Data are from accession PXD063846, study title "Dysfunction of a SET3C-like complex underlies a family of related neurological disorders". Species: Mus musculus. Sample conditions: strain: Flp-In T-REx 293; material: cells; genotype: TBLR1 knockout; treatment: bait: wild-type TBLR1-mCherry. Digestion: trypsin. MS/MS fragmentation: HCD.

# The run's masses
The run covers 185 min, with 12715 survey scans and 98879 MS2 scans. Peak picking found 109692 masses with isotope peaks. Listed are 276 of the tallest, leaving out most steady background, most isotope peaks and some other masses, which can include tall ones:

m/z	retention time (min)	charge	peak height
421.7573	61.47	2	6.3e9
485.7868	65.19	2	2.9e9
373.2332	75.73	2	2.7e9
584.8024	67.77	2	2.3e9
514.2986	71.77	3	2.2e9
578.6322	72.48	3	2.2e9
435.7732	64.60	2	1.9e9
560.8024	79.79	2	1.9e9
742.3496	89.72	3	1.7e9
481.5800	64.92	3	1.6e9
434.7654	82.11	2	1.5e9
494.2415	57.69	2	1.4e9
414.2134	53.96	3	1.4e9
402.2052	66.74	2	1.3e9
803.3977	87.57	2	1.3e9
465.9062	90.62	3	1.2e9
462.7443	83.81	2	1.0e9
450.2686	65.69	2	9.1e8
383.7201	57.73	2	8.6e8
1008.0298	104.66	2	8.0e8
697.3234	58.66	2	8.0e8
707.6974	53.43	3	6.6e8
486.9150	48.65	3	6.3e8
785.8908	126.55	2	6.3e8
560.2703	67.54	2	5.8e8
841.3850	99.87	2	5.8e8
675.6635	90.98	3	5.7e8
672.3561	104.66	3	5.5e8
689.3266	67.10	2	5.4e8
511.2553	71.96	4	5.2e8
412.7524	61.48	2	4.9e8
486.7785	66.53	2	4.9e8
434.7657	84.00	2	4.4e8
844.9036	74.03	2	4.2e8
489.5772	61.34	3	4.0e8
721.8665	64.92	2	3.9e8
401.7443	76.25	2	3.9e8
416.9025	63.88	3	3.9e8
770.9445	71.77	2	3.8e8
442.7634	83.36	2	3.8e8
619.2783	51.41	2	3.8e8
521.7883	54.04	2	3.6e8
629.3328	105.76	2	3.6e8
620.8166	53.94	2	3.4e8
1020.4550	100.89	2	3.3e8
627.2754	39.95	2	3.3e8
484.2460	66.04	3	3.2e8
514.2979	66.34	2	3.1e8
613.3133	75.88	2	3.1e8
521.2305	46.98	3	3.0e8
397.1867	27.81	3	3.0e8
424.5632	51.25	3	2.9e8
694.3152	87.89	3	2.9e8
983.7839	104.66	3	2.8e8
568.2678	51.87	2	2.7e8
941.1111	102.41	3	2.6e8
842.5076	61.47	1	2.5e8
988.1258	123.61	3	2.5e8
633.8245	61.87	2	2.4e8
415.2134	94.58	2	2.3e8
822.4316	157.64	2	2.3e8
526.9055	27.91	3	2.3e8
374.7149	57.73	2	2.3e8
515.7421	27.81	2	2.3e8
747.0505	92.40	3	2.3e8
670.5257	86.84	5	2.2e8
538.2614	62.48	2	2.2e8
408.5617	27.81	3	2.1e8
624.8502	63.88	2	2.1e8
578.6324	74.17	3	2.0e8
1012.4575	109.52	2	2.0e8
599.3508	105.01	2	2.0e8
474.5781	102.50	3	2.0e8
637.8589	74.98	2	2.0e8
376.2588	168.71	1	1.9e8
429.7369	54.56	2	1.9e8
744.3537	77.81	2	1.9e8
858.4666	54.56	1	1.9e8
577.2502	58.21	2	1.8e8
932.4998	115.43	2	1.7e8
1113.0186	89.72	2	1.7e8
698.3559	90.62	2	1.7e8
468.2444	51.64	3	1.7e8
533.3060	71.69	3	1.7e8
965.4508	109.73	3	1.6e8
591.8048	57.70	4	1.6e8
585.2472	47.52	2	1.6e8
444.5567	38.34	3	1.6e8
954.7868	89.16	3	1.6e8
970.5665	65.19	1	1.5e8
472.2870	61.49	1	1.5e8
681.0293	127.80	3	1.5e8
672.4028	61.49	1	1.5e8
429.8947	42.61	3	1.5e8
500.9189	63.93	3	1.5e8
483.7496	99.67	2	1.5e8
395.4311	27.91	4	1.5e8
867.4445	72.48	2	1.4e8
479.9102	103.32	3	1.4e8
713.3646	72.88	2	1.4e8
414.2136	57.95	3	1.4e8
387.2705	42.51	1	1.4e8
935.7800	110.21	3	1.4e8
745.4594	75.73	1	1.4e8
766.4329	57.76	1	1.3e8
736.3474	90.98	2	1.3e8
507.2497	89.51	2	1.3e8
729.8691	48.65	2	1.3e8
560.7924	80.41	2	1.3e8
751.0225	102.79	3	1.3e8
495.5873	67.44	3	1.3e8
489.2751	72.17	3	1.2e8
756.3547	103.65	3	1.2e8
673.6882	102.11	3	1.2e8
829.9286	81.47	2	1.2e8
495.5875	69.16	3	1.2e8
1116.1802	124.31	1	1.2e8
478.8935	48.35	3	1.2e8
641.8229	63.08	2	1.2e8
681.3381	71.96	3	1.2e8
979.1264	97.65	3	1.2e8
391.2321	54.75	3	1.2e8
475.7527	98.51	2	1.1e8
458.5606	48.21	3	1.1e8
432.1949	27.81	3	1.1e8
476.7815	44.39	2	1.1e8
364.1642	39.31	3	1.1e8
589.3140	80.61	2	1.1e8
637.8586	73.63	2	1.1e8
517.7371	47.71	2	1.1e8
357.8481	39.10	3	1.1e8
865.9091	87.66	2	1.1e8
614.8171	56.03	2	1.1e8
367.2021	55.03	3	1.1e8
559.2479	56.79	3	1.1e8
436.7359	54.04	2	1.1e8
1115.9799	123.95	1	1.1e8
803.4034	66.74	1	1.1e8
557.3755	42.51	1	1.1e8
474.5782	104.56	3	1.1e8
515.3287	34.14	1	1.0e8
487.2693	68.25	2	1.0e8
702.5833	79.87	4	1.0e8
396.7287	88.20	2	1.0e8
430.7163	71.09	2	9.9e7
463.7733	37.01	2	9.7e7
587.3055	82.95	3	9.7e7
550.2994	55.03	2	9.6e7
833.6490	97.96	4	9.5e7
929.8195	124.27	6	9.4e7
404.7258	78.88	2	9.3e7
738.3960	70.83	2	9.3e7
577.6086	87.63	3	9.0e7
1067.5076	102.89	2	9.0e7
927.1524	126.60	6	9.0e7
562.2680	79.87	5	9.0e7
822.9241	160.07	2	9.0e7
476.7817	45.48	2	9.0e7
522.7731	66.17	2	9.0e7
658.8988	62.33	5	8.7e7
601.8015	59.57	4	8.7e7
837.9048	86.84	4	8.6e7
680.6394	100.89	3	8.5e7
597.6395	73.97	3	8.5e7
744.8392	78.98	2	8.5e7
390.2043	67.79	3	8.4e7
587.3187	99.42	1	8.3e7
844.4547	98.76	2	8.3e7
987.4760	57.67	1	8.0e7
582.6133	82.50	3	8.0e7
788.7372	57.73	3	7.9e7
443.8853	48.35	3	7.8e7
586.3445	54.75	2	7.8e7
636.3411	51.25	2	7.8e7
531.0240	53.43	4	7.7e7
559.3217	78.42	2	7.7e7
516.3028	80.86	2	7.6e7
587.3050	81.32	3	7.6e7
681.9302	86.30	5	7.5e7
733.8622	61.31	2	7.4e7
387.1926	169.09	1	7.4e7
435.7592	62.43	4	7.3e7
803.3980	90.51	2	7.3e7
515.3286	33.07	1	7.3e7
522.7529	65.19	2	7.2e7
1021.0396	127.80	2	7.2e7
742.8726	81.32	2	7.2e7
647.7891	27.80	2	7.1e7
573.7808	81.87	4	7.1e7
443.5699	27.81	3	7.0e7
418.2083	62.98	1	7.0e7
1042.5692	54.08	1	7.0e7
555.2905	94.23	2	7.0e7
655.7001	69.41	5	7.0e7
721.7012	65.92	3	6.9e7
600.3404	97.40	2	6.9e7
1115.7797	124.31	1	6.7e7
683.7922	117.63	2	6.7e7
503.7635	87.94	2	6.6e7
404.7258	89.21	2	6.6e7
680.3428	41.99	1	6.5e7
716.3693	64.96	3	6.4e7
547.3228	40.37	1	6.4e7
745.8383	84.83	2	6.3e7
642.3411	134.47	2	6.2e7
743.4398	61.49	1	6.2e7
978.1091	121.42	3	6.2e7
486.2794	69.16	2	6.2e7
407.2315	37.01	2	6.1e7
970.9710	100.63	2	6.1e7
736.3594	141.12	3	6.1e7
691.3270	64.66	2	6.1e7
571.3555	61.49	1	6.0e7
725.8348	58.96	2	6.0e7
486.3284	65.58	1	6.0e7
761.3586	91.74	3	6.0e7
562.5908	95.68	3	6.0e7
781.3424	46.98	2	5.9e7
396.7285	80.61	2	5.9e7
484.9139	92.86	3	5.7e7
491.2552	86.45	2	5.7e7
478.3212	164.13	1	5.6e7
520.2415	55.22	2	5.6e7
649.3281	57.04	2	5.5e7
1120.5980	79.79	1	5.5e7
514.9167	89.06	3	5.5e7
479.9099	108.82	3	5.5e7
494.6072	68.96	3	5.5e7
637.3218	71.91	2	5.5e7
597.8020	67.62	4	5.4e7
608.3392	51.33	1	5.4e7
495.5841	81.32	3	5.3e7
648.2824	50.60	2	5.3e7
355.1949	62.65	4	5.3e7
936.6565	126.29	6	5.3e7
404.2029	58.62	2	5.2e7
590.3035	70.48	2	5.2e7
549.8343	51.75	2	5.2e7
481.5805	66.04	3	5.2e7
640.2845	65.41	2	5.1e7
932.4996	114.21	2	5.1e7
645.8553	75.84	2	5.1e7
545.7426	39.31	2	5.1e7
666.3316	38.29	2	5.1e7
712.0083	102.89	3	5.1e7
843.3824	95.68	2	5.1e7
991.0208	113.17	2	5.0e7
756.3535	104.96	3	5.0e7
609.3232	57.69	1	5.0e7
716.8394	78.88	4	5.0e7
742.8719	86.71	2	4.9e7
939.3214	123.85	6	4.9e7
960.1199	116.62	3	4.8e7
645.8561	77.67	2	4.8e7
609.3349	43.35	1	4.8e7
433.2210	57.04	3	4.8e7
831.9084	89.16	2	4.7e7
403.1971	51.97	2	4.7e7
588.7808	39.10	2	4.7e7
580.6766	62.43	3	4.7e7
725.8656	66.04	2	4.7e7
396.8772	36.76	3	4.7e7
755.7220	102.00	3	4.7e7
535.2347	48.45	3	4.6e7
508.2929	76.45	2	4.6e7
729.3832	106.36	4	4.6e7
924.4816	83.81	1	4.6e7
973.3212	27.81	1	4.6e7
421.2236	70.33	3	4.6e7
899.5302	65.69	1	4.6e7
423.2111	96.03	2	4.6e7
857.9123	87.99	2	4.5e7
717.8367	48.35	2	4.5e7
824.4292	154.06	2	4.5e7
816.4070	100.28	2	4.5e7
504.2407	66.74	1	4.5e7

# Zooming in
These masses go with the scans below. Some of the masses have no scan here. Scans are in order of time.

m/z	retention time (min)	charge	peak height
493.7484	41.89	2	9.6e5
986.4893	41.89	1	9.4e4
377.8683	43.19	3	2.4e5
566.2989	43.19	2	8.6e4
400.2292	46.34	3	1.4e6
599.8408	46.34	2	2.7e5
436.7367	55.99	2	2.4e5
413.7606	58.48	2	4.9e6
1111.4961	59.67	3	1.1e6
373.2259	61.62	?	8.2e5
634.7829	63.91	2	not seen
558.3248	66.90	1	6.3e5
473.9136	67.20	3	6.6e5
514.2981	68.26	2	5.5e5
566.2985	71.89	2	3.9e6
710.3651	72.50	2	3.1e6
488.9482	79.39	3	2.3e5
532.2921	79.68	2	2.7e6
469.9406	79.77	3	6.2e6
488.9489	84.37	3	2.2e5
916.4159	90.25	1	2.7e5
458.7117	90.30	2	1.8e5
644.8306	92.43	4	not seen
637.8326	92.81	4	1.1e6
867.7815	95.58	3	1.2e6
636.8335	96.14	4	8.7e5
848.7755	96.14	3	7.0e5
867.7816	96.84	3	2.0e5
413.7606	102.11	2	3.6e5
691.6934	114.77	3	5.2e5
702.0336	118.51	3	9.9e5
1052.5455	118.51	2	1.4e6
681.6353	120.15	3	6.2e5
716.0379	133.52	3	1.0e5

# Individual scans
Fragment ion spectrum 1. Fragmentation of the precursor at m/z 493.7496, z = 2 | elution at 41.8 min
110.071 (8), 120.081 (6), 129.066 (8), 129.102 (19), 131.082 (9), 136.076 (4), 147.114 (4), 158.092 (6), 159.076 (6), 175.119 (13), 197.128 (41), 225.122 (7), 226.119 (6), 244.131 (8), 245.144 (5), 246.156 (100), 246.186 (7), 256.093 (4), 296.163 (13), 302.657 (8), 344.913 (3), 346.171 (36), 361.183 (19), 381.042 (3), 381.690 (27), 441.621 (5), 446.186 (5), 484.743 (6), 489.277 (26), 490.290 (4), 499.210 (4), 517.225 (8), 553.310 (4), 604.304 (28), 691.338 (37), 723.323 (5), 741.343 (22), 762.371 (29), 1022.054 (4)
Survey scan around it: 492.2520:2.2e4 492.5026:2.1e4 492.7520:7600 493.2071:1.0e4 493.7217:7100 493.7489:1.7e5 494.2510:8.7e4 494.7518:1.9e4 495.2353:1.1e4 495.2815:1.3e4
Sequences that fit:
1. [Gln->pyro-Glu]-QIASDKDAR: very high
Fragment assignments: [(131.08, "int. AS-CO"), (158.09, "y1-NH3+"), (159.08, "int. AS"), (175.12, "y1+"), (197.13, "a2+"), (225.12, "b2+"), (244.13, "int. DK"), (245.14, "y4++"), (246.16, "y2+"), (296.16, "b3+"), (302.66, "y5++"), (346.17, "y6++"), (361.18, "y3+"), (381.69, "y7++"), (446.19, "int. SDKD"), (484.74, "p-H2O++"), (489.28, "y4+"), (604.30, "y5+"), (691.34, "y6+"), (723.32, "b7-H2O+"), (741.34, "b7+"), (762.37, "y7+")]

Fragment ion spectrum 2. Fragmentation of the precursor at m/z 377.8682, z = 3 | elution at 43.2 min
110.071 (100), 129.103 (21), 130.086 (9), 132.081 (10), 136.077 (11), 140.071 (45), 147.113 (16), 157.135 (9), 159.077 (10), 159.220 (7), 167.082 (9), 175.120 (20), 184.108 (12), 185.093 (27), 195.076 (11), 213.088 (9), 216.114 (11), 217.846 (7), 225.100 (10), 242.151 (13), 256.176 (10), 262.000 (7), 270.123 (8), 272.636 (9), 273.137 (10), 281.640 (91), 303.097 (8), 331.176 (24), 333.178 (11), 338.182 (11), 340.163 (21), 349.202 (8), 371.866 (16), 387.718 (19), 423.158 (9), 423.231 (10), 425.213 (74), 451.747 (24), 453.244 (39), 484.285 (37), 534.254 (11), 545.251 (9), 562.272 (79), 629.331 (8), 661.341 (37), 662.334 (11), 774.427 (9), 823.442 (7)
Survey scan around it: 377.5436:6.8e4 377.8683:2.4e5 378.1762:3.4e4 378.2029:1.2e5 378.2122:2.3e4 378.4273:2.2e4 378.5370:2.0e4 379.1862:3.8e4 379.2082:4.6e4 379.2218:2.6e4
Sequences that fit:
1. QTGALVHSYR: very high
Fragment assignments: [(110.07, "imm. H"), (136.08, "imm. Y"), (159.08, "int. TG"), (175.12, "y1+"), (213.09, "b2-NH3+"), (225.10, "int. HS"), (242.15, "int. GAL"), (272.64, "y4-H2O++"), (281.64, "y4++"), (331.18, "y5++"), (338.18, "y2+"), (340.16, "b4-H2O+"), (371.87, "p-H2O+++"), (387.72, "y6++"), (423.23, "y7++"), (425.21, "y3+"), (451.75, "y8++"), (453.24, "b5-H2O+"), (545.25, "y4-NH3+"), (562.27, "y4+"), (661.34, "y5+"), (774.43, "y6+")]

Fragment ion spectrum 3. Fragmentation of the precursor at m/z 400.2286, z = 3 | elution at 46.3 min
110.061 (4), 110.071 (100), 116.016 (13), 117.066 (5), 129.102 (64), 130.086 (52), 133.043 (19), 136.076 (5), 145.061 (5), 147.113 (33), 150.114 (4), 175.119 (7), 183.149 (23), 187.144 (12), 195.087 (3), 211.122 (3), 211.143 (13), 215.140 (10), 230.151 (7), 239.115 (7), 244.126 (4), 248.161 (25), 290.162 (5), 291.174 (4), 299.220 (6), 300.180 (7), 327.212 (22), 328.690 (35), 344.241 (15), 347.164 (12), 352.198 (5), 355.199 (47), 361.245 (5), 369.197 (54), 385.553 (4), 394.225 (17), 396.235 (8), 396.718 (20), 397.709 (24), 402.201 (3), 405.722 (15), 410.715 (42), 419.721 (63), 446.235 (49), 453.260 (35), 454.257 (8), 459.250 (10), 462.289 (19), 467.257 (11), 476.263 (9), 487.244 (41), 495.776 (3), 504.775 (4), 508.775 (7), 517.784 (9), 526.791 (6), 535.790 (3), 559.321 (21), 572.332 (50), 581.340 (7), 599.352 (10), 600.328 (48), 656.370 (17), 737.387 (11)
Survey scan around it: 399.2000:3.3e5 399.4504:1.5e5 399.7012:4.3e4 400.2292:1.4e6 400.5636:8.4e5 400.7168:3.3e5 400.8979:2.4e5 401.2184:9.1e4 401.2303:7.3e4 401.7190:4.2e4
Sequences that fit:
1. RGIC[Carbamidomethyl]IHTLTK: very high
Fragment assignments: [(110.07, "imm. H"), (129.10, "y1-H2O+"), (130.09, "y1-NH3+"), (133.04, "imm. C(cam)"), (147.11, "y1+"), (187.14, "int. TL-CO"), (215.14, "int. TL"), (230.15, "y2-H2O+"), (239.12, "int. HT"), (244.13, "b4++"), (248.16, "y2+"), (291.17, "y5-H2O++"), (299.22, "a3+"), (300.18, "y5++"), (327.21, "b3+"), (352.20, "int. IHT"), (361.25, "y3+"), (369.20, "b6++"), (394.23, "p-H2O+++"), (410.72, "b7-H2O++"), (419.72, "b7++"), (459.25, "a4+"), (462.29, "y4+"), (467.26, "b8-H2O++"), (476.26, "b8++"), (487.24, "b4+"), (517.78, "b9-H2O++"), (526.79, "b9++"), (572.33, "a5+"), (581.34, "y5-H2O+"), (599.35, "y5+"), (600.33, "b5+"), (737.39, "b6+")]

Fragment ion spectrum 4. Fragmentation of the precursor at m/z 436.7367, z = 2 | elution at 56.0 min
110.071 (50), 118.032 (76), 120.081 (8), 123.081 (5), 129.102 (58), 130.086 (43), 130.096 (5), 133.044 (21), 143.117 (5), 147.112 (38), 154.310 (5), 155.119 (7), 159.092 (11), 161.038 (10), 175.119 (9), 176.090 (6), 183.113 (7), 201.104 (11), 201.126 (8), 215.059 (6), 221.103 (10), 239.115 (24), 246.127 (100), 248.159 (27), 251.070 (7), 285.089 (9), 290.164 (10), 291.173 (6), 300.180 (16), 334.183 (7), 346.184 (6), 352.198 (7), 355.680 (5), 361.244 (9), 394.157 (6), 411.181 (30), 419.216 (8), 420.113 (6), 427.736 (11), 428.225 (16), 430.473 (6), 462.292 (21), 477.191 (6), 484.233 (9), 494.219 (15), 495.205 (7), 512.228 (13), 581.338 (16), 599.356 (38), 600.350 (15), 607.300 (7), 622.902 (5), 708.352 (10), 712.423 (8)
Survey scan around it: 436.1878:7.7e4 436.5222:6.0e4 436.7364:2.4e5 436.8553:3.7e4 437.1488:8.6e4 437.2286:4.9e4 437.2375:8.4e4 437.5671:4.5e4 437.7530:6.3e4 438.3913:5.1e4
Against scan 3, the neutral mass is about 326.21 Da lighter. Recurring here: scan 3's y1+, y2+, y3+, y4+, y5+ and y5++. Moved by the same mass: that scan's b6+ to 411.18 (b3+ here).
Sequences that fit:
1. C[Carbamidomethyl]IHTLTK: very high
Fragment assignments: [(110.07, "imm. H"), (129.10, "y1-H2O+"), (130.09, "y1-NH3+"), (133.04, "a1+"), (147.11, "y1+"), (221.10, "int. HT-H2O"), (239.12, "int. HT"), (246.13, "a2+"), (248.16, "y2+"), (291.17, "y5-H2O++"), (300.18, "y5++"), (352.20, "int. IHT"), (361.24, "y3+"), (411.18, "b3+"), (427.74, "p-H2O++"), (428.23, "p-NH3++"), (462.29, "y4+"), (484.23, "a4+"), (494.22, "b4-H2O+"), (512.23, "b4+"), (581.34, "y5-H2O+"), (599.36, "y5+"), (607.30, "b5-H2O+"), (708.35, "b6-H2O+"), (712.42, "y6+")]

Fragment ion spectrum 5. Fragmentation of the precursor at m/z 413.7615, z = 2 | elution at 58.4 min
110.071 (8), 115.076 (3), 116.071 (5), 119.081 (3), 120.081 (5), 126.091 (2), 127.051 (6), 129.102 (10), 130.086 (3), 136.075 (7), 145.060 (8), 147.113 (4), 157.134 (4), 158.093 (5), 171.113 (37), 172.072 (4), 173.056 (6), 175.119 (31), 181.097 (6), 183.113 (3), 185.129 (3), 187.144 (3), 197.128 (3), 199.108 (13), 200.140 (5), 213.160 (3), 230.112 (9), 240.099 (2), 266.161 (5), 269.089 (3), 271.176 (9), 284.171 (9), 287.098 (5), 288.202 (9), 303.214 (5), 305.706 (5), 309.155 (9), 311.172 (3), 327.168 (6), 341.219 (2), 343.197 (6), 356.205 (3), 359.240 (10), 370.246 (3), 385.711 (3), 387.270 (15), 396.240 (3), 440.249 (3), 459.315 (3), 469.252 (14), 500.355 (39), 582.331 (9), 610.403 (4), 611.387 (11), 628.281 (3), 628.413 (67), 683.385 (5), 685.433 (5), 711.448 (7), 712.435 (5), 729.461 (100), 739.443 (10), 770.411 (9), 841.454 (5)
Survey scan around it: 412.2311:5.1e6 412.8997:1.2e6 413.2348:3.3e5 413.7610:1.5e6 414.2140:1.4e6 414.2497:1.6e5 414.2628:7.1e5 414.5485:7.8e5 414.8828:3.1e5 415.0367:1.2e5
Sequences that fit:
1. PTQLVLR: very high
Fragment assignments: [(158.09, "y1-NH3+"), (171.11, "a2+"), (175.12, "y1+"), (181.10, "b2-H2O+"), (199.11, "b2+"), (213.16, "int. LV"), (230.11, "int. TQ"), (271.18, "y2-NH3+"), (288.20, "y2+"), (309.16, "b3-H2O+"), (327.17, "b3+"), (341.22, "int. QLV"), (343.20, "int. TQL"), (370.25, "y3-NH3+"), (387.27, "y3+"), (440.25, "b4+"), (500.36, "y4+"), (611.39, "y5-NH3+"), (628.41, "y5+"), (711.45, "y6-H2O+"), (712.44, "y6-NH3+"), (729.46, "y6+")]

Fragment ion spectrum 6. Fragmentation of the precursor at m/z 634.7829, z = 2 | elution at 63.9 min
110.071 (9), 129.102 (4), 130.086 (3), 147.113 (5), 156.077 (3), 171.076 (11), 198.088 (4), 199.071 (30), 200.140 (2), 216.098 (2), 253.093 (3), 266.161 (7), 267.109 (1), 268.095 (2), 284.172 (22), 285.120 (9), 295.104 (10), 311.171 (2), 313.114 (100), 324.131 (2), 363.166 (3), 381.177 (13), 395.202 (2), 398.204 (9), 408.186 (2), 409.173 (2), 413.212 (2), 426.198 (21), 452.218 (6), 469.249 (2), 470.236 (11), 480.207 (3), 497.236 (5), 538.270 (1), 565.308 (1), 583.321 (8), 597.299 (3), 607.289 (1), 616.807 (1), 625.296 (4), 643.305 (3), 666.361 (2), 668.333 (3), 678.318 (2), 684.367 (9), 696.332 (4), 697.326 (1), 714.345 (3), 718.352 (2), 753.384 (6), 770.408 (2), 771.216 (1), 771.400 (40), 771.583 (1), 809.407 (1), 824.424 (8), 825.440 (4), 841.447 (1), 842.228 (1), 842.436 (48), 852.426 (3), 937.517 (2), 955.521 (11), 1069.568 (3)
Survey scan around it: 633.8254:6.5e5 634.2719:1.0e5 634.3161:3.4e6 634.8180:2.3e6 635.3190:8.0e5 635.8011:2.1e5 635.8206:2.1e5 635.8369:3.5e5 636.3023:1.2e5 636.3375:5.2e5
Sequences that fit: not identified

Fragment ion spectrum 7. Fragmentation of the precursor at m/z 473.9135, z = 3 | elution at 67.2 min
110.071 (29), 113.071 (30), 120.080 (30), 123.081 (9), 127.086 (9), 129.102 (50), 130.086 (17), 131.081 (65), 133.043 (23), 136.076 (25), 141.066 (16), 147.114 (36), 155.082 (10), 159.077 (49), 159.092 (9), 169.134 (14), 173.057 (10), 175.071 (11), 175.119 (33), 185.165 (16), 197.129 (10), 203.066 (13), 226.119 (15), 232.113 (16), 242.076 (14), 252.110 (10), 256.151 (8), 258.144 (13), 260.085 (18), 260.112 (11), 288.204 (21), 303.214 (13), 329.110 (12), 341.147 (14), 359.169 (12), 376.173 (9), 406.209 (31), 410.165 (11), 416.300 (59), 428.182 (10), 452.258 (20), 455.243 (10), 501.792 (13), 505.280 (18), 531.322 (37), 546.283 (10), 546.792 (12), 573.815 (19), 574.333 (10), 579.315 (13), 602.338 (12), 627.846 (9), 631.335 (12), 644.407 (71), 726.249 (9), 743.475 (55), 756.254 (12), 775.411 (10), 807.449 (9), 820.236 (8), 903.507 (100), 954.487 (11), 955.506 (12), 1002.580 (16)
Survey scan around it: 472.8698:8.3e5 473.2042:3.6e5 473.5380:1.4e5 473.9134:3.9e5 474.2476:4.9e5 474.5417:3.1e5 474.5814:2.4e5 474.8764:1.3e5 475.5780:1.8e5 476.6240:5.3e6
Sequences that fit:
1. ASDGSVC[Carbamidomethyl]VLDLRK: very high
Fragment assignments: [(129.10, "y1-H2O+"), (130.09, "y1-NH3+"), (131.08, "a2+"), (133.04, "imm. C(cam)"), (141.07, "b2-H2O+"), (147.11, "y1+"), (159.08, "b2+"), (173.06, "int. DG"), (175.07, "int. SD-CO"), (203.07, "int. SD"), (303.21, "y2+"), (416.30, "y3+"), (452.26, "y7++"), (501.79, "y8++"), (531.32, "y4+"), (573.82, "y10++"), (631.34, "y11++"), (644.41, "y5+"), (743.48, "y6+"), (903.51, "y7+"), (1002.58, "y8+")]

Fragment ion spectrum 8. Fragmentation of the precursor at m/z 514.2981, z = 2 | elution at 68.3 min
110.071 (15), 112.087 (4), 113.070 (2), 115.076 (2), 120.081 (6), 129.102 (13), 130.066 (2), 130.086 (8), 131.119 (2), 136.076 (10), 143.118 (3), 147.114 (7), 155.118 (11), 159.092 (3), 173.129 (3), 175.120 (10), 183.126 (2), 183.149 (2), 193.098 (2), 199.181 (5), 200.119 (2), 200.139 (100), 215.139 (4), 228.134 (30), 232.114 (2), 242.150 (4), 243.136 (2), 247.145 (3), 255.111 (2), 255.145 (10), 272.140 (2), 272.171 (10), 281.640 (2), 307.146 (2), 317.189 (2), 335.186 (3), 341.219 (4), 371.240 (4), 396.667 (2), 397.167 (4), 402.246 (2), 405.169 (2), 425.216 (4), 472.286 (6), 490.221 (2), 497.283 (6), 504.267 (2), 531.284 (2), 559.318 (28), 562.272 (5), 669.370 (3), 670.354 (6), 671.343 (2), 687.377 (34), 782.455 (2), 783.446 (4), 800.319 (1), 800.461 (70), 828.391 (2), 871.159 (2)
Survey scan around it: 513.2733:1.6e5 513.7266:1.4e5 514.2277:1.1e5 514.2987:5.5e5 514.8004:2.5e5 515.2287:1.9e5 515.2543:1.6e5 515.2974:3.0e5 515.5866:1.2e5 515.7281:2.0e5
Sequences that fit: no reliable match

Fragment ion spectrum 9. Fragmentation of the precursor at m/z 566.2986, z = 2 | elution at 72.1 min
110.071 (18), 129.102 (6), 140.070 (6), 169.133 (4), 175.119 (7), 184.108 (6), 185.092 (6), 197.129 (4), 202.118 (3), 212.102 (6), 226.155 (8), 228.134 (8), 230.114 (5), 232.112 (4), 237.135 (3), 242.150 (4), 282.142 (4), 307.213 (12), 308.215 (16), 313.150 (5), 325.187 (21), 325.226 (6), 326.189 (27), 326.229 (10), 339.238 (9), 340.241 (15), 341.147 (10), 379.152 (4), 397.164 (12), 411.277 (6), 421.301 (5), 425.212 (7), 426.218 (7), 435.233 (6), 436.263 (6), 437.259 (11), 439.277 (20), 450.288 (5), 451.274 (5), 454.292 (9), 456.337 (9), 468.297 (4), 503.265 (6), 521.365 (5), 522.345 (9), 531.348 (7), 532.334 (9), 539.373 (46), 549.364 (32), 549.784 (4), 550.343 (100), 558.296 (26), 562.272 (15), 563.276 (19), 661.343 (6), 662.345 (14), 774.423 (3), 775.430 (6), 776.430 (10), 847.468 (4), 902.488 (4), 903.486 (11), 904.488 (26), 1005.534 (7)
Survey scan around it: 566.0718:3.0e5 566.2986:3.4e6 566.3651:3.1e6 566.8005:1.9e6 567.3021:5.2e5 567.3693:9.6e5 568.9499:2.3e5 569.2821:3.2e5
Same neutral mass as scan 2, at another charge, but 29 min later. The peaks in common include that scan's y1+, y3+, y4+, y5+ and y6+.
Sequences that fit:
1. QTGALVHSYR: high
Fragment assignments: [(110.07, "imm. H"), (175.12, "y1+"), (202.12, "a2+"), (212.10, "b2-H2O+"), (230.11, "b2+"), (341.15, "b4-NH3+"), (425.21, "y3+"), (562.27, "y4+"), (661.34, "y5+"), (774.42, "y6+"), (902.49, "y8+")]

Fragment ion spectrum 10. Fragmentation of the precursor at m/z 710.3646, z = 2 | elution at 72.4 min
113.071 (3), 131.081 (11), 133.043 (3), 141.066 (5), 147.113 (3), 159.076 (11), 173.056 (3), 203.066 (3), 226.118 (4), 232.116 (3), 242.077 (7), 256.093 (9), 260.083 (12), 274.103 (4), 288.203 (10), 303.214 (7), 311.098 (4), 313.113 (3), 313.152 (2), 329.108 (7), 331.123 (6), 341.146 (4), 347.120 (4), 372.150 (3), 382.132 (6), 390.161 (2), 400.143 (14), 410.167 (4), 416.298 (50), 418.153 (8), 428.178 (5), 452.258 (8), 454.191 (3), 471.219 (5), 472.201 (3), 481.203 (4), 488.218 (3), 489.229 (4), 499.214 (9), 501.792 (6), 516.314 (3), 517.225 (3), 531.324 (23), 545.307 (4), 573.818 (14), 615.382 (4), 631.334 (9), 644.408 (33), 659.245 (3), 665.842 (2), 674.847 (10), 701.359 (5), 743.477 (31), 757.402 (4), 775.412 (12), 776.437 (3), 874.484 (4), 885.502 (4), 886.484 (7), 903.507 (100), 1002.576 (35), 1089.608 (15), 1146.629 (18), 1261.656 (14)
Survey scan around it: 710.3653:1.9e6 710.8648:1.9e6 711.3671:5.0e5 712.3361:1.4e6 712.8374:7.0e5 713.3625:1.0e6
The same neutral mass as scan 7, in a different charge state, but 5 min later. Shared peaks include scan 7's y5+, y6+, y7+, y7++, y8+, y8++, y10++ and y11++.
Sequences that fit:
1. ASDGSVC[Carbamidomethyl]VLDLRK: very high
Fragment assignments: [(131.08, "a2+"), (133.04, "imm. C(cam)"), (141.07, "b2-H2O+"), (147.11, "y1+"), (159.08, "b2+"), (173.06, "int. DG"), (203.07, "int. SD"), (256.09, "b3-H2O+"), (274.10, "b3+"), (303.21, "y2+"), (313.11, "b4-H2O+"), (331.12, "b4+"), (347.12, "int. SDGS"), (390.16, "a5+"), (400.14, "b5-H2O+"), (416.30, "y3+"), (418.15, "b5+"), (452.26, "y7++"), (488.22, "int. C[Carbamidomethyl]VLD"), (489.23, "a6+"), (499.21, "b6-H2O+"), (501.79, "y8++"), (517.23, "b6+"), (531.32, "y4+"), (545.31, "y9++"), (573.82, "y10++"), (631.33, "y11++"), (644.41, "y5+"), (659.25, "b7-H2O+"), (665.84, "y12-H2O++"), (674.85, "y12++"), (701.36, "p-H2O++"), (743.48, "y6+"), (885.50, "y7-H2O+"), (886.48, "y7-NH3+"), (903.51, "y7+"), (1002.58, "y8+"), (1089.61, "y9+"), (1146.63, "y10+"), (1261.66, "y11+")]

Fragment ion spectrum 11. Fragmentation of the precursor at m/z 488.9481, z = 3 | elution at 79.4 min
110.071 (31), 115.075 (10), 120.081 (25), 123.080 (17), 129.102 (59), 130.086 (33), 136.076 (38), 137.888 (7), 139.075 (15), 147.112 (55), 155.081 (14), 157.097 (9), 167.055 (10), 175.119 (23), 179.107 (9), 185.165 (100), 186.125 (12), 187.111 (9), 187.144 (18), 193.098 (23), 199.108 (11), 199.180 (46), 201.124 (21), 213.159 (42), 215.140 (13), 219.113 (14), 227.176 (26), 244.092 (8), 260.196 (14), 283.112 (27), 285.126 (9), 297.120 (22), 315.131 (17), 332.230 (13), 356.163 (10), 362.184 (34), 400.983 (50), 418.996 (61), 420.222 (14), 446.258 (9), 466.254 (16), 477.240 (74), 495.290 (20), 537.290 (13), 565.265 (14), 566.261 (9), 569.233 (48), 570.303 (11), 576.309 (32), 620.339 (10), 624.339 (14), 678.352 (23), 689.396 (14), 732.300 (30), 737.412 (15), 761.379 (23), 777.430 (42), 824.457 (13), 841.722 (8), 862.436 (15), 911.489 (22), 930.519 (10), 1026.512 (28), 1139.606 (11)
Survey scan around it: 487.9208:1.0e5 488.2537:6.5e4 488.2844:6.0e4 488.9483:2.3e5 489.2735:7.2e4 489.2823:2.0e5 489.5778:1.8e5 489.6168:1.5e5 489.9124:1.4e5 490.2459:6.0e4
Sequences that fit:
1. IVLLDSSLEYK[Carbamidomethyl]K: high
Fragment assignments: [(129.10, "y1-H2O+"), (130.09, "y1-NH3+"), (136.08, "imm. Y"), (147.11, "y1+"), (185.17, "a2+"), (213.16, "b2+"), (332.23, "y2+"), (495.29, "y3+"), (570.30, "y9++"), (624.34, "y4+"), (737.41, "y5+"), (824.46, "y6+"), (911.49, "y7+"), (1026.51, "y8+"), (1139.61, "y9+")]

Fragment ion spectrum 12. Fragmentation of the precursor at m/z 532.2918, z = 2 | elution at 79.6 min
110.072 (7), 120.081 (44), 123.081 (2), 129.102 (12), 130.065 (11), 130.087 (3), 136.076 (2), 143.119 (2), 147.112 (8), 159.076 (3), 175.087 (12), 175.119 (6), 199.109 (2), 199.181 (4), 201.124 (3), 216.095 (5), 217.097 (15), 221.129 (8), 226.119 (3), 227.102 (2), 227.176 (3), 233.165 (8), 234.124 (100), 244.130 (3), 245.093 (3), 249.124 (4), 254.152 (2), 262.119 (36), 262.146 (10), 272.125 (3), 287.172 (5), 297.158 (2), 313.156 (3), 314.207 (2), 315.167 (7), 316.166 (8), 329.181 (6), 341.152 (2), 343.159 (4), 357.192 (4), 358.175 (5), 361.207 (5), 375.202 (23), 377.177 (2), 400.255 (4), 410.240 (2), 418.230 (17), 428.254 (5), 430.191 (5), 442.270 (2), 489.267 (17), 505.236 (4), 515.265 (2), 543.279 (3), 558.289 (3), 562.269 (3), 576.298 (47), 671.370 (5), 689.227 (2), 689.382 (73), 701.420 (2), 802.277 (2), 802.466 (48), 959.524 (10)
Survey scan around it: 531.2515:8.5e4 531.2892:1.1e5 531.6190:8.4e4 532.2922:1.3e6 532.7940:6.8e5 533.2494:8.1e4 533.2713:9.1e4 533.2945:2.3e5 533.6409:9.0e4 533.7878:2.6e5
Sequences that fit:
1. NFILSAGVDK: very high
Fragment assignments: [(120.08, "imm. F"), (129.10, "y1-H2O+"), (130.09, "y1-NH3+"), (147.11, "y1+"), (159.08, "int. SA"), (199.18, "int. IL-CO"), (201.12, "int. LS"), (227.18, "int. IL"), (234.12, "a2+"), (244.13, "y2-H2O+"), (245.09, "b2-NH3+"), (262.12, "b2+"), (272.13, "int. GVD"), (314.21, "int. ILS"), (315.17, "int. SAGV"), (329.18, "int. LSAG"), (343.16, "int. AGVD"), (357.19, "b3-H2O+"), (358.18, "b3-NH3+"), (361.21, "y3+"), (375.20, "b3+"), (418.23, "y4+"), (489.27, "y5+"), (558.29, "b5-NH3+"), (576.30, "y6+"), (671.37, "y7-H2O+"), (689.38, "y7+"), (802.47, "y8+")]

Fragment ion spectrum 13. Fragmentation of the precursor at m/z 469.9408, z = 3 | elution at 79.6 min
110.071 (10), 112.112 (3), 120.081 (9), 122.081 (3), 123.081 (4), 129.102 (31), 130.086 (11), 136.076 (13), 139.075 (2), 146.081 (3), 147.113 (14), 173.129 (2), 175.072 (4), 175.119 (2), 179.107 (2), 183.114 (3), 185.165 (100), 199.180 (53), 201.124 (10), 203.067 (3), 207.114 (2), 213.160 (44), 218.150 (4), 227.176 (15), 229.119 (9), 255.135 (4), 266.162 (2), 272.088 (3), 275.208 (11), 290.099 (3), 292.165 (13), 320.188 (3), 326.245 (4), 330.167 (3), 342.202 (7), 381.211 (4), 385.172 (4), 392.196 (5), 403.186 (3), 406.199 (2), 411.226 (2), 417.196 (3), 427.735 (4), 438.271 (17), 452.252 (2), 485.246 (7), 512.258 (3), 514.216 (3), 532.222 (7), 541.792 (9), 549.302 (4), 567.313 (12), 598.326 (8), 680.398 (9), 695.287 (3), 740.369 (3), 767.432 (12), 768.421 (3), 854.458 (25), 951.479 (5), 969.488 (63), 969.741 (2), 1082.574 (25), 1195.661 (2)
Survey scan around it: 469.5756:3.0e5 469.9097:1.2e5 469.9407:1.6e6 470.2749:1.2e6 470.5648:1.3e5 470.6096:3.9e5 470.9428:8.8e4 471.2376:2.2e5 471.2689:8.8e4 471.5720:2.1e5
Against scan 11, the neutral mass is about 57.02 Da lighter. The peaks in common include scan 11's b2+ and y1+. Moved by the same mass: scan 11's y2+ to 275.21, y3+ to 438.27, y4+ to 567.31, y5+ to 680.40, y6+ to 767.43.
Sequences that fit:
1. IVLLDSSLEYKK: very high
Fragment assignments: [(129.10, "y1-H2O+"), (130.09, "y1-NH3+"), (136.08, "imm. Y"), (147.11, "y1+"), (173.13, "int. SL-CO"), (175.07, "int. SS"), (183.11, "int. SL-H2O"), (185.17, "a2+"), (199.18, "int. LL-CO"), (201.12, "int. SL"), (203.07, "int. DS"), (213.16, "b2+"), (227.18, "int. LL"), (229.12, "int. LD"), (272.09, "int. DSS-H2O"), (275.21, "y2+"), (290.10, "int. DSS"), (292.17, "int. YK"), (326.25, "b3+"), (330.17, "int. SLE"), (342.20, "int. LLD"), (403.19, "int. LDSS"), (406.20, "int. LEY"), (417.20, "int. SSLE"), (427.74, "y7++"), (438.27, "y3+"), (485.25, "y8++"), (541.79, "y9++"), (549.30, "y4-H2O+"), (567.31, "y4+"), (598.33, "y10++"), (680.40, "y5+"), (767.43, "y6+"), (854.46, "y7+"), (951.48, "y8-H2O+"), (969.49, "y8+"), (1082.57, "y9+"), (1195.66, "y10+")]

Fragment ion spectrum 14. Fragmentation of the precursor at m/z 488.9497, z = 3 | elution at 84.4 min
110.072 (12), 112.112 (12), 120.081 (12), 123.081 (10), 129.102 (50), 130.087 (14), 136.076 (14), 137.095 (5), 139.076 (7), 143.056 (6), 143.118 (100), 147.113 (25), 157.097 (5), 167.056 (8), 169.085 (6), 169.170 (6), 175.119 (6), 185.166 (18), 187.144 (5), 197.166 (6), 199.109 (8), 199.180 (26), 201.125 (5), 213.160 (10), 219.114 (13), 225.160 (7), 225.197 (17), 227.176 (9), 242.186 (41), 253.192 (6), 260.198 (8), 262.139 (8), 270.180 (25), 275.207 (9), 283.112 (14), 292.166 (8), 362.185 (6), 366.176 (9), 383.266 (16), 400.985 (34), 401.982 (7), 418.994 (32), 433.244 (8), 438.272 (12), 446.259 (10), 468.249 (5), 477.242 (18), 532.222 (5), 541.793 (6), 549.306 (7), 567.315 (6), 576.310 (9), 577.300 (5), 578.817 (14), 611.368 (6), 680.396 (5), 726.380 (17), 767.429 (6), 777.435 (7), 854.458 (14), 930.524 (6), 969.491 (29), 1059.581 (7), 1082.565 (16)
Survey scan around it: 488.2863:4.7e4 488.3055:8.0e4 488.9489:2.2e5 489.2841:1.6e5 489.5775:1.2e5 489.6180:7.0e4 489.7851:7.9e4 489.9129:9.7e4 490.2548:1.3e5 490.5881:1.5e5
Relative to scan 13, the neutral mass is about 57.03 Da heavier. Shared peaks include that scan's y3+, y4+, y5+, y6+, y7+, y8+, y9+ and y9++. Moved by the same mass: that scan's b2+ to 270.18, b3+ to 383.27.
Sequences that fit:
1. [Carbamidomethyl]-IVLLDSSLEYKK: moderate
Fragment assignments: [(129.10, "y1-H2O+"), (130.09, "y1-NH3+"), (136.08, "imm. Y"), (143.12, "a1+"), (147.11, "y1+"), (185.17, "int. VL-CO"), (199.18, "int. LL-CO"), (201.13, "int. SL"), (213.16, "int. VL"), (227.18, "int. LL"), (242.19, "a2+"), (270.18, "b2+"), (275.21, "y2+"), (292.17, "int. YK"), (383.27, "b3+"), (438.27, "y3+"), (541.79, "y9++"), (549.31, "y4-H2O+"), (567.32, "y4+"), (611.37, "b5+"), (680.40, "y5+"), (767.43, "y6+"), (854.46, "y7+"), (969.49, "y8+"), (1082.57, "y9+")]

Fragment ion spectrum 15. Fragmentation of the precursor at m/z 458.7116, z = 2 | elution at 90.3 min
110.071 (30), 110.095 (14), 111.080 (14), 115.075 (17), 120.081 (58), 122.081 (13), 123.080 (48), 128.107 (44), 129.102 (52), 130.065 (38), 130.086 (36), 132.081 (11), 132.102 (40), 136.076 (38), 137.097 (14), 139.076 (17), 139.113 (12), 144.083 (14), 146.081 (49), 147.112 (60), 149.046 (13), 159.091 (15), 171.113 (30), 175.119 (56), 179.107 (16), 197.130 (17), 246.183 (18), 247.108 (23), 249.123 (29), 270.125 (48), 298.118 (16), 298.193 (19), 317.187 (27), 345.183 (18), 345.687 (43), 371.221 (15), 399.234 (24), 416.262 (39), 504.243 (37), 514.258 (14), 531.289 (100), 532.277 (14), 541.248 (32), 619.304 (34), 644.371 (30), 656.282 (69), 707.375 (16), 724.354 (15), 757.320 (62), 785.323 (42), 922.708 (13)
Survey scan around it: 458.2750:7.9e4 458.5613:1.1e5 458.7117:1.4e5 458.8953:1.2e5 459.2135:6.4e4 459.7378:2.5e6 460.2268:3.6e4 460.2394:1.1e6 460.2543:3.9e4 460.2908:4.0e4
Sequences that fit:
1. [Gln->pyro-Glu]-QWSRDEL: very high
Fragment assignments: [(132.10, "y1+"), (159.09, "imm. W"), (270.13, "a2+"), (298.12, "b2+"), (514.26, "y4-H2O+"), (532.28, "y4+"), (541.25, "b4+"), (619.30, "y5+"), (656.28, "b5+"), (785.32, "b6+")]

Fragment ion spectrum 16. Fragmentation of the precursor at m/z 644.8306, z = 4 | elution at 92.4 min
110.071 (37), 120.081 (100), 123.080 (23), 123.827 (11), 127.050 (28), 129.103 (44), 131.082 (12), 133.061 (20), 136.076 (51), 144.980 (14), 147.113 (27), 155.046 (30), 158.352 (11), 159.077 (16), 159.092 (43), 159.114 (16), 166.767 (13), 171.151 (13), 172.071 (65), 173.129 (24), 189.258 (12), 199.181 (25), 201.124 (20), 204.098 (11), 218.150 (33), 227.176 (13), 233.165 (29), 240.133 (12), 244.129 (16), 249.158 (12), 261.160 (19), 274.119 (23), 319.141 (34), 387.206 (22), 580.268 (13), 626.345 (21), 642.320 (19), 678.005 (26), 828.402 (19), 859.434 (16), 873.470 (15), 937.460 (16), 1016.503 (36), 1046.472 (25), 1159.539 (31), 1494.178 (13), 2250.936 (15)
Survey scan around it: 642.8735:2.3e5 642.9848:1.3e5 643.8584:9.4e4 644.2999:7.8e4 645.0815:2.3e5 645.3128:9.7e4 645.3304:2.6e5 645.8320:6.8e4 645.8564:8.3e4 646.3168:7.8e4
Sequences that fit:
1. GNFILSAGVDKTTIIW[Dioxidation]DAHTGEAK: low
Fragment assignments: [(110.07, "imm. H"), (120.08, "imm. F"), (129.10, "y1-H2O+"), (131.08, "int. SA-CO"), (147.11, "y1+"), (155.05, "b2-NH3+"), (159.08, "int. SA"), (159.09, "imm. W"), (172.07, "b2+"), (199.18, "int. IL-CO"), (201.12, "y2-NH3+"), (218.15, "y2+"), (227.18, "int. IL"), (233.17, "int. FI-CO"), (244.13, "y5-H2O++"), (261.16, "int. FI"), (319.14, "b3+"), (580.27, "y10++"), (642.32, "y6+"), (678.01, "y19+++"), (859.43, "y15++"), (937.46, "y17++"), (1016.50, "y19++"), (1159.54, "y10+")]

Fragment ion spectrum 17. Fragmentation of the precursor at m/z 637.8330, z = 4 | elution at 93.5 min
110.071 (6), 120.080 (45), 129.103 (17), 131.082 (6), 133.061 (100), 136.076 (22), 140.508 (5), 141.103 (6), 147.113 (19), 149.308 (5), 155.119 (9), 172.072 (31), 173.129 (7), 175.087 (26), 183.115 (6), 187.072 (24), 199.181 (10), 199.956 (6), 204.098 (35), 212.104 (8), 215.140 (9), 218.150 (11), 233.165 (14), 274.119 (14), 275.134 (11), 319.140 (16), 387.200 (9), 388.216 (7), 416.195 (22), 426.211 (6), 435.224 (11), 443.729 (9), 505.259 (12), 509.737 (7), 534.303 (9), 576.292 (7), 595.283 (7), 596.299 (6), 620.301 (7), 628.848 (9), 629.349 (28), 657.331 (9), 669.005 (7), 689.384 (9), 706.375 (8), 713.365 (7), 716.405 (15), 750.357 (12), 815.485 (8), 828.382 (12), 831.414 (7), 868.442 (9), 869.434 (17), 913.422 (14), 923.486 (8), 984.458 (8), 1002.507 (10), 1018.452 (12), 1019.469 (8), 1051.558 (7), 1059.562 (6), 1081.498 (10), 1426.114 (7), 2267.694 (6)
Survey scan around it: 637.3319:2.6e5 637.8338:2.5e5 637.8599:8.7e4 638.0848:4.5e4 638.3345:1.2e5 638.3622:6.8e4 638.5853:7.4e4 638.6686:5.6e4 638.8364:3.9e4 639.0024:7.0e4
Sequences that fit:
1. GNFILSAGVDKTTIIW[Trp->Kynurenin]DAHTGEAK: low
Fragment assignments: [(110.07, "imm. H"), (120.08, "imm. F"), (129.10, "y1-H2O+"), (147.11, "y1+"), (172.07, "b2+"), (218.15, "y2+"), (319.14, "b3+"), (505.26, "y5+"), (509.74, "y9++"), (706.38, "y20+++"), (713.37, "y7+"), (828.38, "y8+"), (923.49, "y17++"), (1002.51, "y19++"), (1018.45, "y9+")]

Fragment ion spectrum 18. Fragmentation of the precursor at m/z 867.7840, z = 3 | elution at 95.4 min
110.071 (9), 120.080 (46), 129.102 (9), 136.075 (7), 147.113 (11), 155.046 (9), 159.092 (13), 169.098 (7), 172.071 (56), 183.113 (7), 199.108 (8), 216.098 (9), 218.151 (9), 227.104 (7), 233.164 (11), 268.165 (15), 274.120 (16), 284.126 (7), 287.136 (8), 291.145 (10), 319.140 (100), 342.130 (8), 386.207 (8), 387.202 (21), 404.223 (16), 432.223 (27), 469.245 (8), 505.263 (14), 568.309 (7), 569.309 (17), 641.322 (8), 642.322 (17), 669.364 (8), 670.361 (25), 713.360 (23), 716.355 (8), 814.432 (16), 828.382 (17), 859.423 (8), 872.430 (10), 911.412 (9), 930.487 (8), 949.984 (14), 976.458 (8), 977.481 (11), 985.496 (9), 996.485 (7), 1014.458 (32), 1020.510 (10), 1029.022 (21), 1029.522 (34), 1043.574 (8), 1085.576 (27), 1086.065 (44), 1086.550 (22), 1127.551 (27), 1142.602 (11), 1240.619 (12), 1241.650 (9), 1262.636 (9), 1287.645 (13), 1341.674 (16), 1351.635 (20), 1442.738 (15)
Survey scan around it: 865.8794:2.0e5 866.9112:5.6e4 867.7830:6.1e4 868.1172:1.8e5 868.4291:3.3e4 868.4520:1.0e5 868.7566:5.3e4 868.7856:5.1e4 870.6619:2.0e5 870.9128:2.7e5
Sequences that fit:
1. GNFILSAGVDK[Carbamidomethyl]TTIIWDAHTGEAK: moderate
2. GNFILSAGVD[Carbamidomethyl]KTTIIWDAHTGEAK: very low
Same sequence; the site is what is uncertain.
Fragment assignments (first sequence): [(110.07, "imm. H"), (120.08, "imm. F"), (129.10, "y1-H2O+"), (147.11, "y1+"), (155.05, "b2-NH3+"), (159.09, "imm. W"), (172.07, "b2+"), (216.10, "int. SAG"), (218.15, "y2+"), (291.15, "a3+"), (319.14, "b3+"), (386.21, "y4-H2O+"), (432.22, "b4+"), (505.26, "y5+"), (642.32, "y6+"), (713.36, "y7+"), (814.43, "y14++"), (828.38, "y8+"), (949.98, "y17++"), (985.50, "y18++"), (1014.46, "y9+"), (1020.51, "y19-NH3++"), (1029.02, "y19++"), (1029.52, "y19++ iso1"), (1085.58, "y20++"), (1127.55, "y10+"), (1142.60, "b11-NH3+"), (1240.62, "y11+"), (1341.67, "y12+"), (1442.74, "y13+")]

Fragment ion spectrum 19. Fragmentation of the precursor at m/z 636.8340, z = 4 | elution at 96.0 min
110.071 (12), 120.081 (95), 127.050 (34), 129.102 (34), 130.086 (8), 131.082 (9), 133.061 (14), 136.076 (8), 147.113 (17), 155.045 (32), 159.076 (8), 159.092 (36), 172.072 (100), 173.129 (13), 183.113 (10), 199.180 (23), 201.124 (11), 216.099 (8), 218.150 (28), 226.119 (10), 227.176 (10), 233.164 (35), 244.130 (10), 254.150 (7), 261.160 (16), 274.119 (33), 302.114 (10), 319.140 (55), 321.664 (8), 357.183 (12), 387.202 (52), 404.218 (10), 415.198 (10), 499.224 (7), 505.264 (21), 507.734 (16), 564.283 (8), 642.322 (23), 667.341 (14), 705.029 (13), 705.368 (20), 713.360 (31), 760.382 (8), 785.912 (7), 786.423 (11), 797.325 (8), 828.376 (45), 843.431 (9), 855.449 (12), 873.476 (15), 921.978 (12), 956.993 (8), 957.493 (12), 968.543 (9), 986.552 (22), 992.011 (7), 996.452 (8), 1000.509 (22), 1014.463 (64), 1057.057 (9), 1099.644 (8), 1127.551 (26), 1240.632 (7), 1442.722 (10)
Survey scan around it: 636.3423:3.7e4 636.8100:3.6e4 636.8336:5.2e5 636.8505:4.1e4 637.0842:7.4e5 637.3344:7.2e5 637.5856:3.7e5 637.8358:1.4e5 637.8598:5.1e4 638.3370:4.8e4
Sequences that fit:
1. GNFILSAGVDKTTIIWDAHTGEAK: very high
Fragment assignments: [(110.07, "imm. H"), (120.08, "imm. F"), (129.10, "y1-H2O+"), (130.09, "y1-NH3+"), (131.08, "int. SA-CO"), (147.11, "y1+"), (155.05, "b2-NH3+"), (159.08, "int. SA"), (159.09, "imm. W"), (172.07, "b2+"), (199.18, "int. IL-CO"), (201.12, "y2-NH3+"), (216.10, "int. SAG"), (218.15, "y2+"), (227.18, "int. IL"), (233.16, "int. FI-CO"), (244.13, "y5-H2O++"), (261.16, "int. FI"), (302.11, "b3-NH3+"), (319.14, "b3+"), (321.66, "y6++"), (357.18, "y7++"), (404.22, "y4+"), (415.20, "b4-NH3+"), (499.22, "y9-NH3++"), (505.26, "y5+"), (507.73, "y9++"), (564.28, "y10++"), (642.32, "y6+"), (667.34, "y19+++"), (705.03, "y20+++"), (705.37, "y20+++ iso1"), (713.36, "y7+"), (785.91, "y14++"), (843.43, "y15++"), (956.99, "y18++"), (957.49, "y18++ iso1"), (996.45, "y9-H2O+"), (1000.51, "y19++"), (1014.46, "y9+"), (1057.06, "y20++"), (1127.55, "y10+"), (1240.63, "y11+"), (1442.72, "y13+")]

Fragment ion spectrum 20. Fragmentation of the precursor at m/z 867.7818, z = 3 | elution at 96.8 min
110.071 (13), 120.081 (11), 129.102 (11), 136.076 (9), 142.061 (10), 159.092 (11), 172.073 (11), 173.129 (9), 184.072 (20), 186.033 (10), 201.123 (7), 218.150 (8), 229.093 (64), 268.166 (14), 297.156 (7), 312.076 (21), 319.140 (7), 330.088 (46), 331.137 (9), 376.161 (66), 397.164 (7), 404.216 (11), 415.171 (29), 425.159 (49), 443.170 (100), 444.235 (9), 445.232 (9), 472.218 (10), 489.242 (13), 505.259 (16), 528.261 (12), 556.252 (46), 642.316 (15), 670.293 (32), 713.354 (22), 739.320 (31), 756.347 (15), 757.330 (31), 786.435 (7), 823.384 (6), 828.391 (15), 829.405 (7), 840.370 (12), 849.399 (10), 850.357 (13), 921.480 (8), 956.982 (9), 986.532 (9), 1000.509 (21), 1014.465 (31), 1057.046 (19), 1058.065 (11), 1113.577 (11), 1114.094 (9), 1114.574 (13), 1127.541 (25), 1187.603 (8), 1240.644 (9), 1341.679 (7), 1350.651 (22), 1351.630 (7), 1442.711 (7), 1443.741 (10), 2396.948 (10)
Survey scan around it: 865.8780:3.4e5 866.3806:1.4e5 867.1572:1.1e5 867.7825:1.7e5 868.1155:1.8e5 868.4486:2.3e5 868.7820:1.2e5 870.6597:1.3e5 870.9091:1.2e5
Against scan 19, the neutral mass is about 57.02 Da heavier. The peaks in common include that scan's y7+, y9+, y10+, y11+, y13+, y18++, y19++ and y20++. Moved by the same mass: that scan's b2+ to 229.09, b3+ to 376.16.
Sequences that fit:
1. [Carbamidomethyl]-GNFILSAGVDKTTIIWDAHTGEAK: moderate
Fragment assignments: [(110.07, "imm. H"), (120.08, "imm. F"), (129.10, "y1-H2O+"), (159.09, "imm. W"), (201.12, "y2-NH3+"), (218.15, "y2+"), (229.09, "b2+"), (376.16, "b3+"), (404.22, "y4+"), (472.22, "b4-NH3+"), (489.24, "b4+"), (505.26, "y5+"), (642.32, "y6+"), (713.35, "y7+"), (828.39, "y8+"), (921.48, "y17++"), (956.98, "y18++"), (1000.51, "y19++"), (1014.47, "y9+"), (1057.05, "y20++"), (1113.58, "y21++"), (1127.54, "y10+"), (1240.64, "y11+"), (1341.68, "y12+"), (1442.71, "y13+")]

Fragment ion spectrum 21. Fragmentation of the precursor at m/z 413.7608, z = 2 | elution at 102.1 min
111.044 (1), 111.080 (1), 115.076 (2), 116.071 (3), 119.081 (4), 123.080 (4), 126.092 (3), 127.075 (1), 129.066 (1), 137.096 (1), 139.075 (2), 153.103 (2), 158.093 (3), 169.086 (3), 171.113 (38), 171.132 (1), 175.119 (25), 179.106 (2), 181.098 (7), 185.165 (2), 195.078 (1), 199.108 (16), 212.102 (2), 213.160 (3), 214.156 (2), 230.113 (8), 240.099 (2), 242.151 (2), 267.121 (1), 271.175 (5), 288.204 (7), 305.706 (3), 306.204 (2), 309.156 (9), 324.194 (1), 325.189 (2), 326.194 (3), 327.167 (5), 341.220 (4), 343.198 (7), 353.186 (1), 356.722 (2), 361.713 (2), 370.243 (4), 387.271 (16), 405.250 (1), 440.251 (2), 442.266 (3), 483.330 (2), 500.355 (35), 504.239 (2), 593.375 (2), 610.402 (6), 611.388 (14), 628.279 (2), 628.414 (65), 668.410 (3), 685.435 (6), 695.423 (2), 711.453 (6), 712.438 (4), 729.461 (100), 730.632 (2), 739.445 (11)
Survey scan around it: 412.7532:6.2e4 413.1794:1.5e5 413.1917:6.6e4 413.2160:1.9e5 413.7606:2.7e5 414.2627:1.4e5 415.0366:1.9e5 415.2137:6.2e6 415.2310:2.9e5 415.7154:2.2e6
The same precursor as scan 5, but 44 min later. Shared peaks include that scan's b3+, b4+, y1+, y2+, y3+, y4+, y5+ and y6+.
Sequences that fit:
1. PTQLVLR: very high
Fragment assignments: [(158.09, "y1-NH3+"), (171.11, "a2+"), (175.12, "y1+"), (181.10, "b2-H2O+"), (185.17, "int. LV-CO"), (199.11, "b2+"), (212.10, "int. TQ-H2O"), (213.16, "int. LV"), (214.16, "int. QL-CO"), (230.11, "int. TQ"), (242.15, "int. QL"), (271.18, "y2-NH3+"), (288.20, "y2+"), (309.16, "b3-H2O+"), (325.19, "int. TQL-H2O"), (327.17, "b3+"), (341.22, "int. QLV"), (343.20, "int. TQL"), (356.72, "y6-NH3++"), (370.24, "y3-NH3+"), (387.27, "y3+"), (405.25, "p-NH3++"), (440.25, "b4+"), (442.27, "int. TQLV"), (483.33, "y4-NH3+"), (500.36, "y4+"), (611.39, "y5-NH3+"), (628.41, "y5+"), (711.45, "y6-H2O+"), (712.44, "y6-NH3+"), (729.46, "y6+")]

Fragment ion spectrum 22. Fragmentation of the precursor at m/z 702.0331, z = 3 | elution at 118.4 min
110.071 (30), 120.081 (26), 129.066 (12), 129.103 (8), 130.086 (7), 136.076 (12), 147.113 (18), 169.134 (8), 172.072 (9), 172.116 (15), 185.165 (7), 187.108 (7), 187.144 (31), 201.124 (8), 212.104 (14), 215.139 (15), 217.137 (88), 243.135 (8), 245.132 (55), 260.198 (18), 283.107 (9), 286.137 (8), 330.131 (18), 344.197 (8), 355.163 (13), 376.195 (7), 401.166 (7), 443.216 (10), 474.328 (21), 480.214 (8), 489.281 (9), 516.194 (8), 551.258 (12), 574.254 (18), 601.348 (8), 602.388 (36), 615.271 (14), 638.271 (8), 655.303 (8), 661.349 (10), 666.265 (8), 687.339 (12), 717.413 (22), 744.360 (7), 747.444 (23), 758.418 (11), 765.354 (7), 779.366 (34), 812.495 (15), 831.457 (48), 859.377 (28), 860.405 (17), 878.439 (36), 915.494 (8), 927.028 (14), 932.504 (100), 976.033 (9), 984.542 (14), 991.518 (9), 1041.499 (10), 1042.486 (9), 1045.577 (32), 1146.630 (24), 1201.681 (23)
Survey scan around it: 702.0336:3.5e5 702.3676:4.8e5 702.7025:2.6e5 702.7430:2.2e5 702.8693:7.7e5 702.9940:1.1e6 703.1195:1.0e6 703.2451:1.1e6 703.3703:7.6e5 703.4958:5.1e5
Sequences that fit:
1. MLVDDIGDVTITNDGATILK: very high
Fragment assignments: [(129.07, "int. GA"), (129.10, "y1-H2O+"), (130.09, "y1-NH3+"), (147.11, "y1+"), (187.14, "y3++"), (201.12, "int. VT"), (215.14, "int. TI"), (217.14, "a2+"), (245.13, "b2+"), (260.20, "y2+"), (286.14, "int. DIG"), (330.13, "int. VDD"), (344.20, "b3+"), (401.17, "int. DDIG"), (443.22, "int. LVDD"), (474.33, "y4+"), (574.25, "b5+"), (602.39, "y6+"), (687.34, "b6+"), (717.41, "y7+"), (744.36, "b7+"), (831.46, "y8+"), (932.50, "y9+"), (1041.50, "b10-H2O+"), (1146.63, "y11+")]

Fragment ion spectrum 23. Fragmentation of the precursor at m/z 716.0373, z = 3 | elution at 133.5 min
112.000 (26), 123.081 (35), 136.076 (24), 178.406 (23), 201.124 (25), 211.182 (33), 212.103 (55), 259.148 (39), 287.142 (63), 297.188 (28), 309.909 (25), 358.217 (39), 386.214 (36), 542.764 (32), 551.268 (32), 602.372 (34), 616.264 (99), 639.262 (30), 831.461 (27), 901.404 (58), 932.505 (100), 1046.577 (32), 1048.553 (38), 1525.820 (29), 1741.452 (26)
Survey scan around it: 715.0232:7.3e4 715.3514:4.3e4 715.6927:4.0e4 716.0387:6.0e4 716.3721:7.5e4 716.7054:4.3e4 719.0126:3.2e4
Sequences that fit:
1. [Delta:H(2)C(2)]-M[Oxidation]LVDDIGDVTITNDGATILK: low
Fragment assignments: [(201.12, "int. VT"), (259.15, "a2+"), (287.14, "b2+"), (358.22, "a3+"), (386.21, "b3+"), (616.26, "b5+"), (831.46, "y8+"), (901.40, "b8+"), (932.51, "y9+")]

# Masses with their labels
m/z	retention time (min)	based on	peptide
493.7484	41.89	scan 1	[Gln->pyro-Glu]-QIASDKDAR
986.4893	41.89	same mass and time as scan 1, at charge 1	[Gln->pyro-Glu]-QIASDKDAR
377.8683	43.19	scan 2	QTGALVHSYR
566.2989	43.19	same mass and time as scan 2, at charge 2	QTGALVHSYR
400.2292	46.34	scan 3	RGIC[Carbamidomethyl]IHTLTK
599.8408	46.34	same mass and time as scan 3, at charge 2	RGIC[Carbamidomethyl]IHTLTK
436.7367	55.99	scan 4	C[Carbamidomethyl]IHTLTK
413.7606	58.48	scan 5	PTQLVLR
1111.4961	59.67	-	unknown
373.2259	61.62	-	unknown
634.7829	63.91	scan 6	unknown
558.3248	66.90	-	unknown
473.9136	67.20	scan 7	ASDGSVC[Carbamidomethyl]VLDLRK
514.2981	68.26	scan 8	unknown
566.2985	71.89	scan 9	QTGALVHSYR
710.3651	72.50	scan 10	ASDGSVC[Carbamidomethyl]VLDLRK
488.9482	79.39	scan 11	IVLLDSSLEYK[Carbamidomethyl]K
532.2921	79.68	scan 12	NFILSAGVDK
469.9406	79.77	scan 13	IVLLDSSLEYKK
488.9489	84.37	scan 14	[Carbamidomethyl]-IVLLDSSLEYKK (uncertain)
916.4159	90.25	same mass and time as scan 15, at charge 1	[Gln->pyro-Glu]-QWSRDEL
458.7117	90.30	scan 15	[Gln->pyro-Glu]-QWSRDEL
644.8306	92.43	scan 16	GNFILSAGVDKTTIIW[Dioxidation]DAHTGEAK (only a guess)
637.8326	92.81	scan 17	GNFILSAGVDKTTIIW[Trp->Kynurenin]DAHTGEAK (only a guess)
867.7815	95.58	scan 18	GNFILSAGVDK[Carbamidomethyl]TTIIWDAHTGEAK (site uncertain)
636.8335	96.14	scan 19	GNFILSAGVDKTTIIWDAHTGEAK
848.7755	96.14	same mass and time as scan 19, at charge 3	GNFILSAGVDKTTIIWDAHTGEAK
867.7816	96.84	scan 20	[Carbamidomethyl]-GNFILSAGVDKTTIIWDAHTGEAK (uncertain)
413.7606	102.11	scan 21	PTQLVLR
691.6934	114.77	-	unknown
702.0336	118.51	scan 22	MLVDDIGDVTITNDGATILK
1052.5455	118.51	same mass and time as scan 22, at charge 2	MLVDDIGDVTITNDGATILK
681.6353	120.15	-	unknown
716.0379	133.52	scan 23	[Delta:H(2)C(2)]-M[Oxidation]LVDDIGDVTITNDGATILK (only a guess)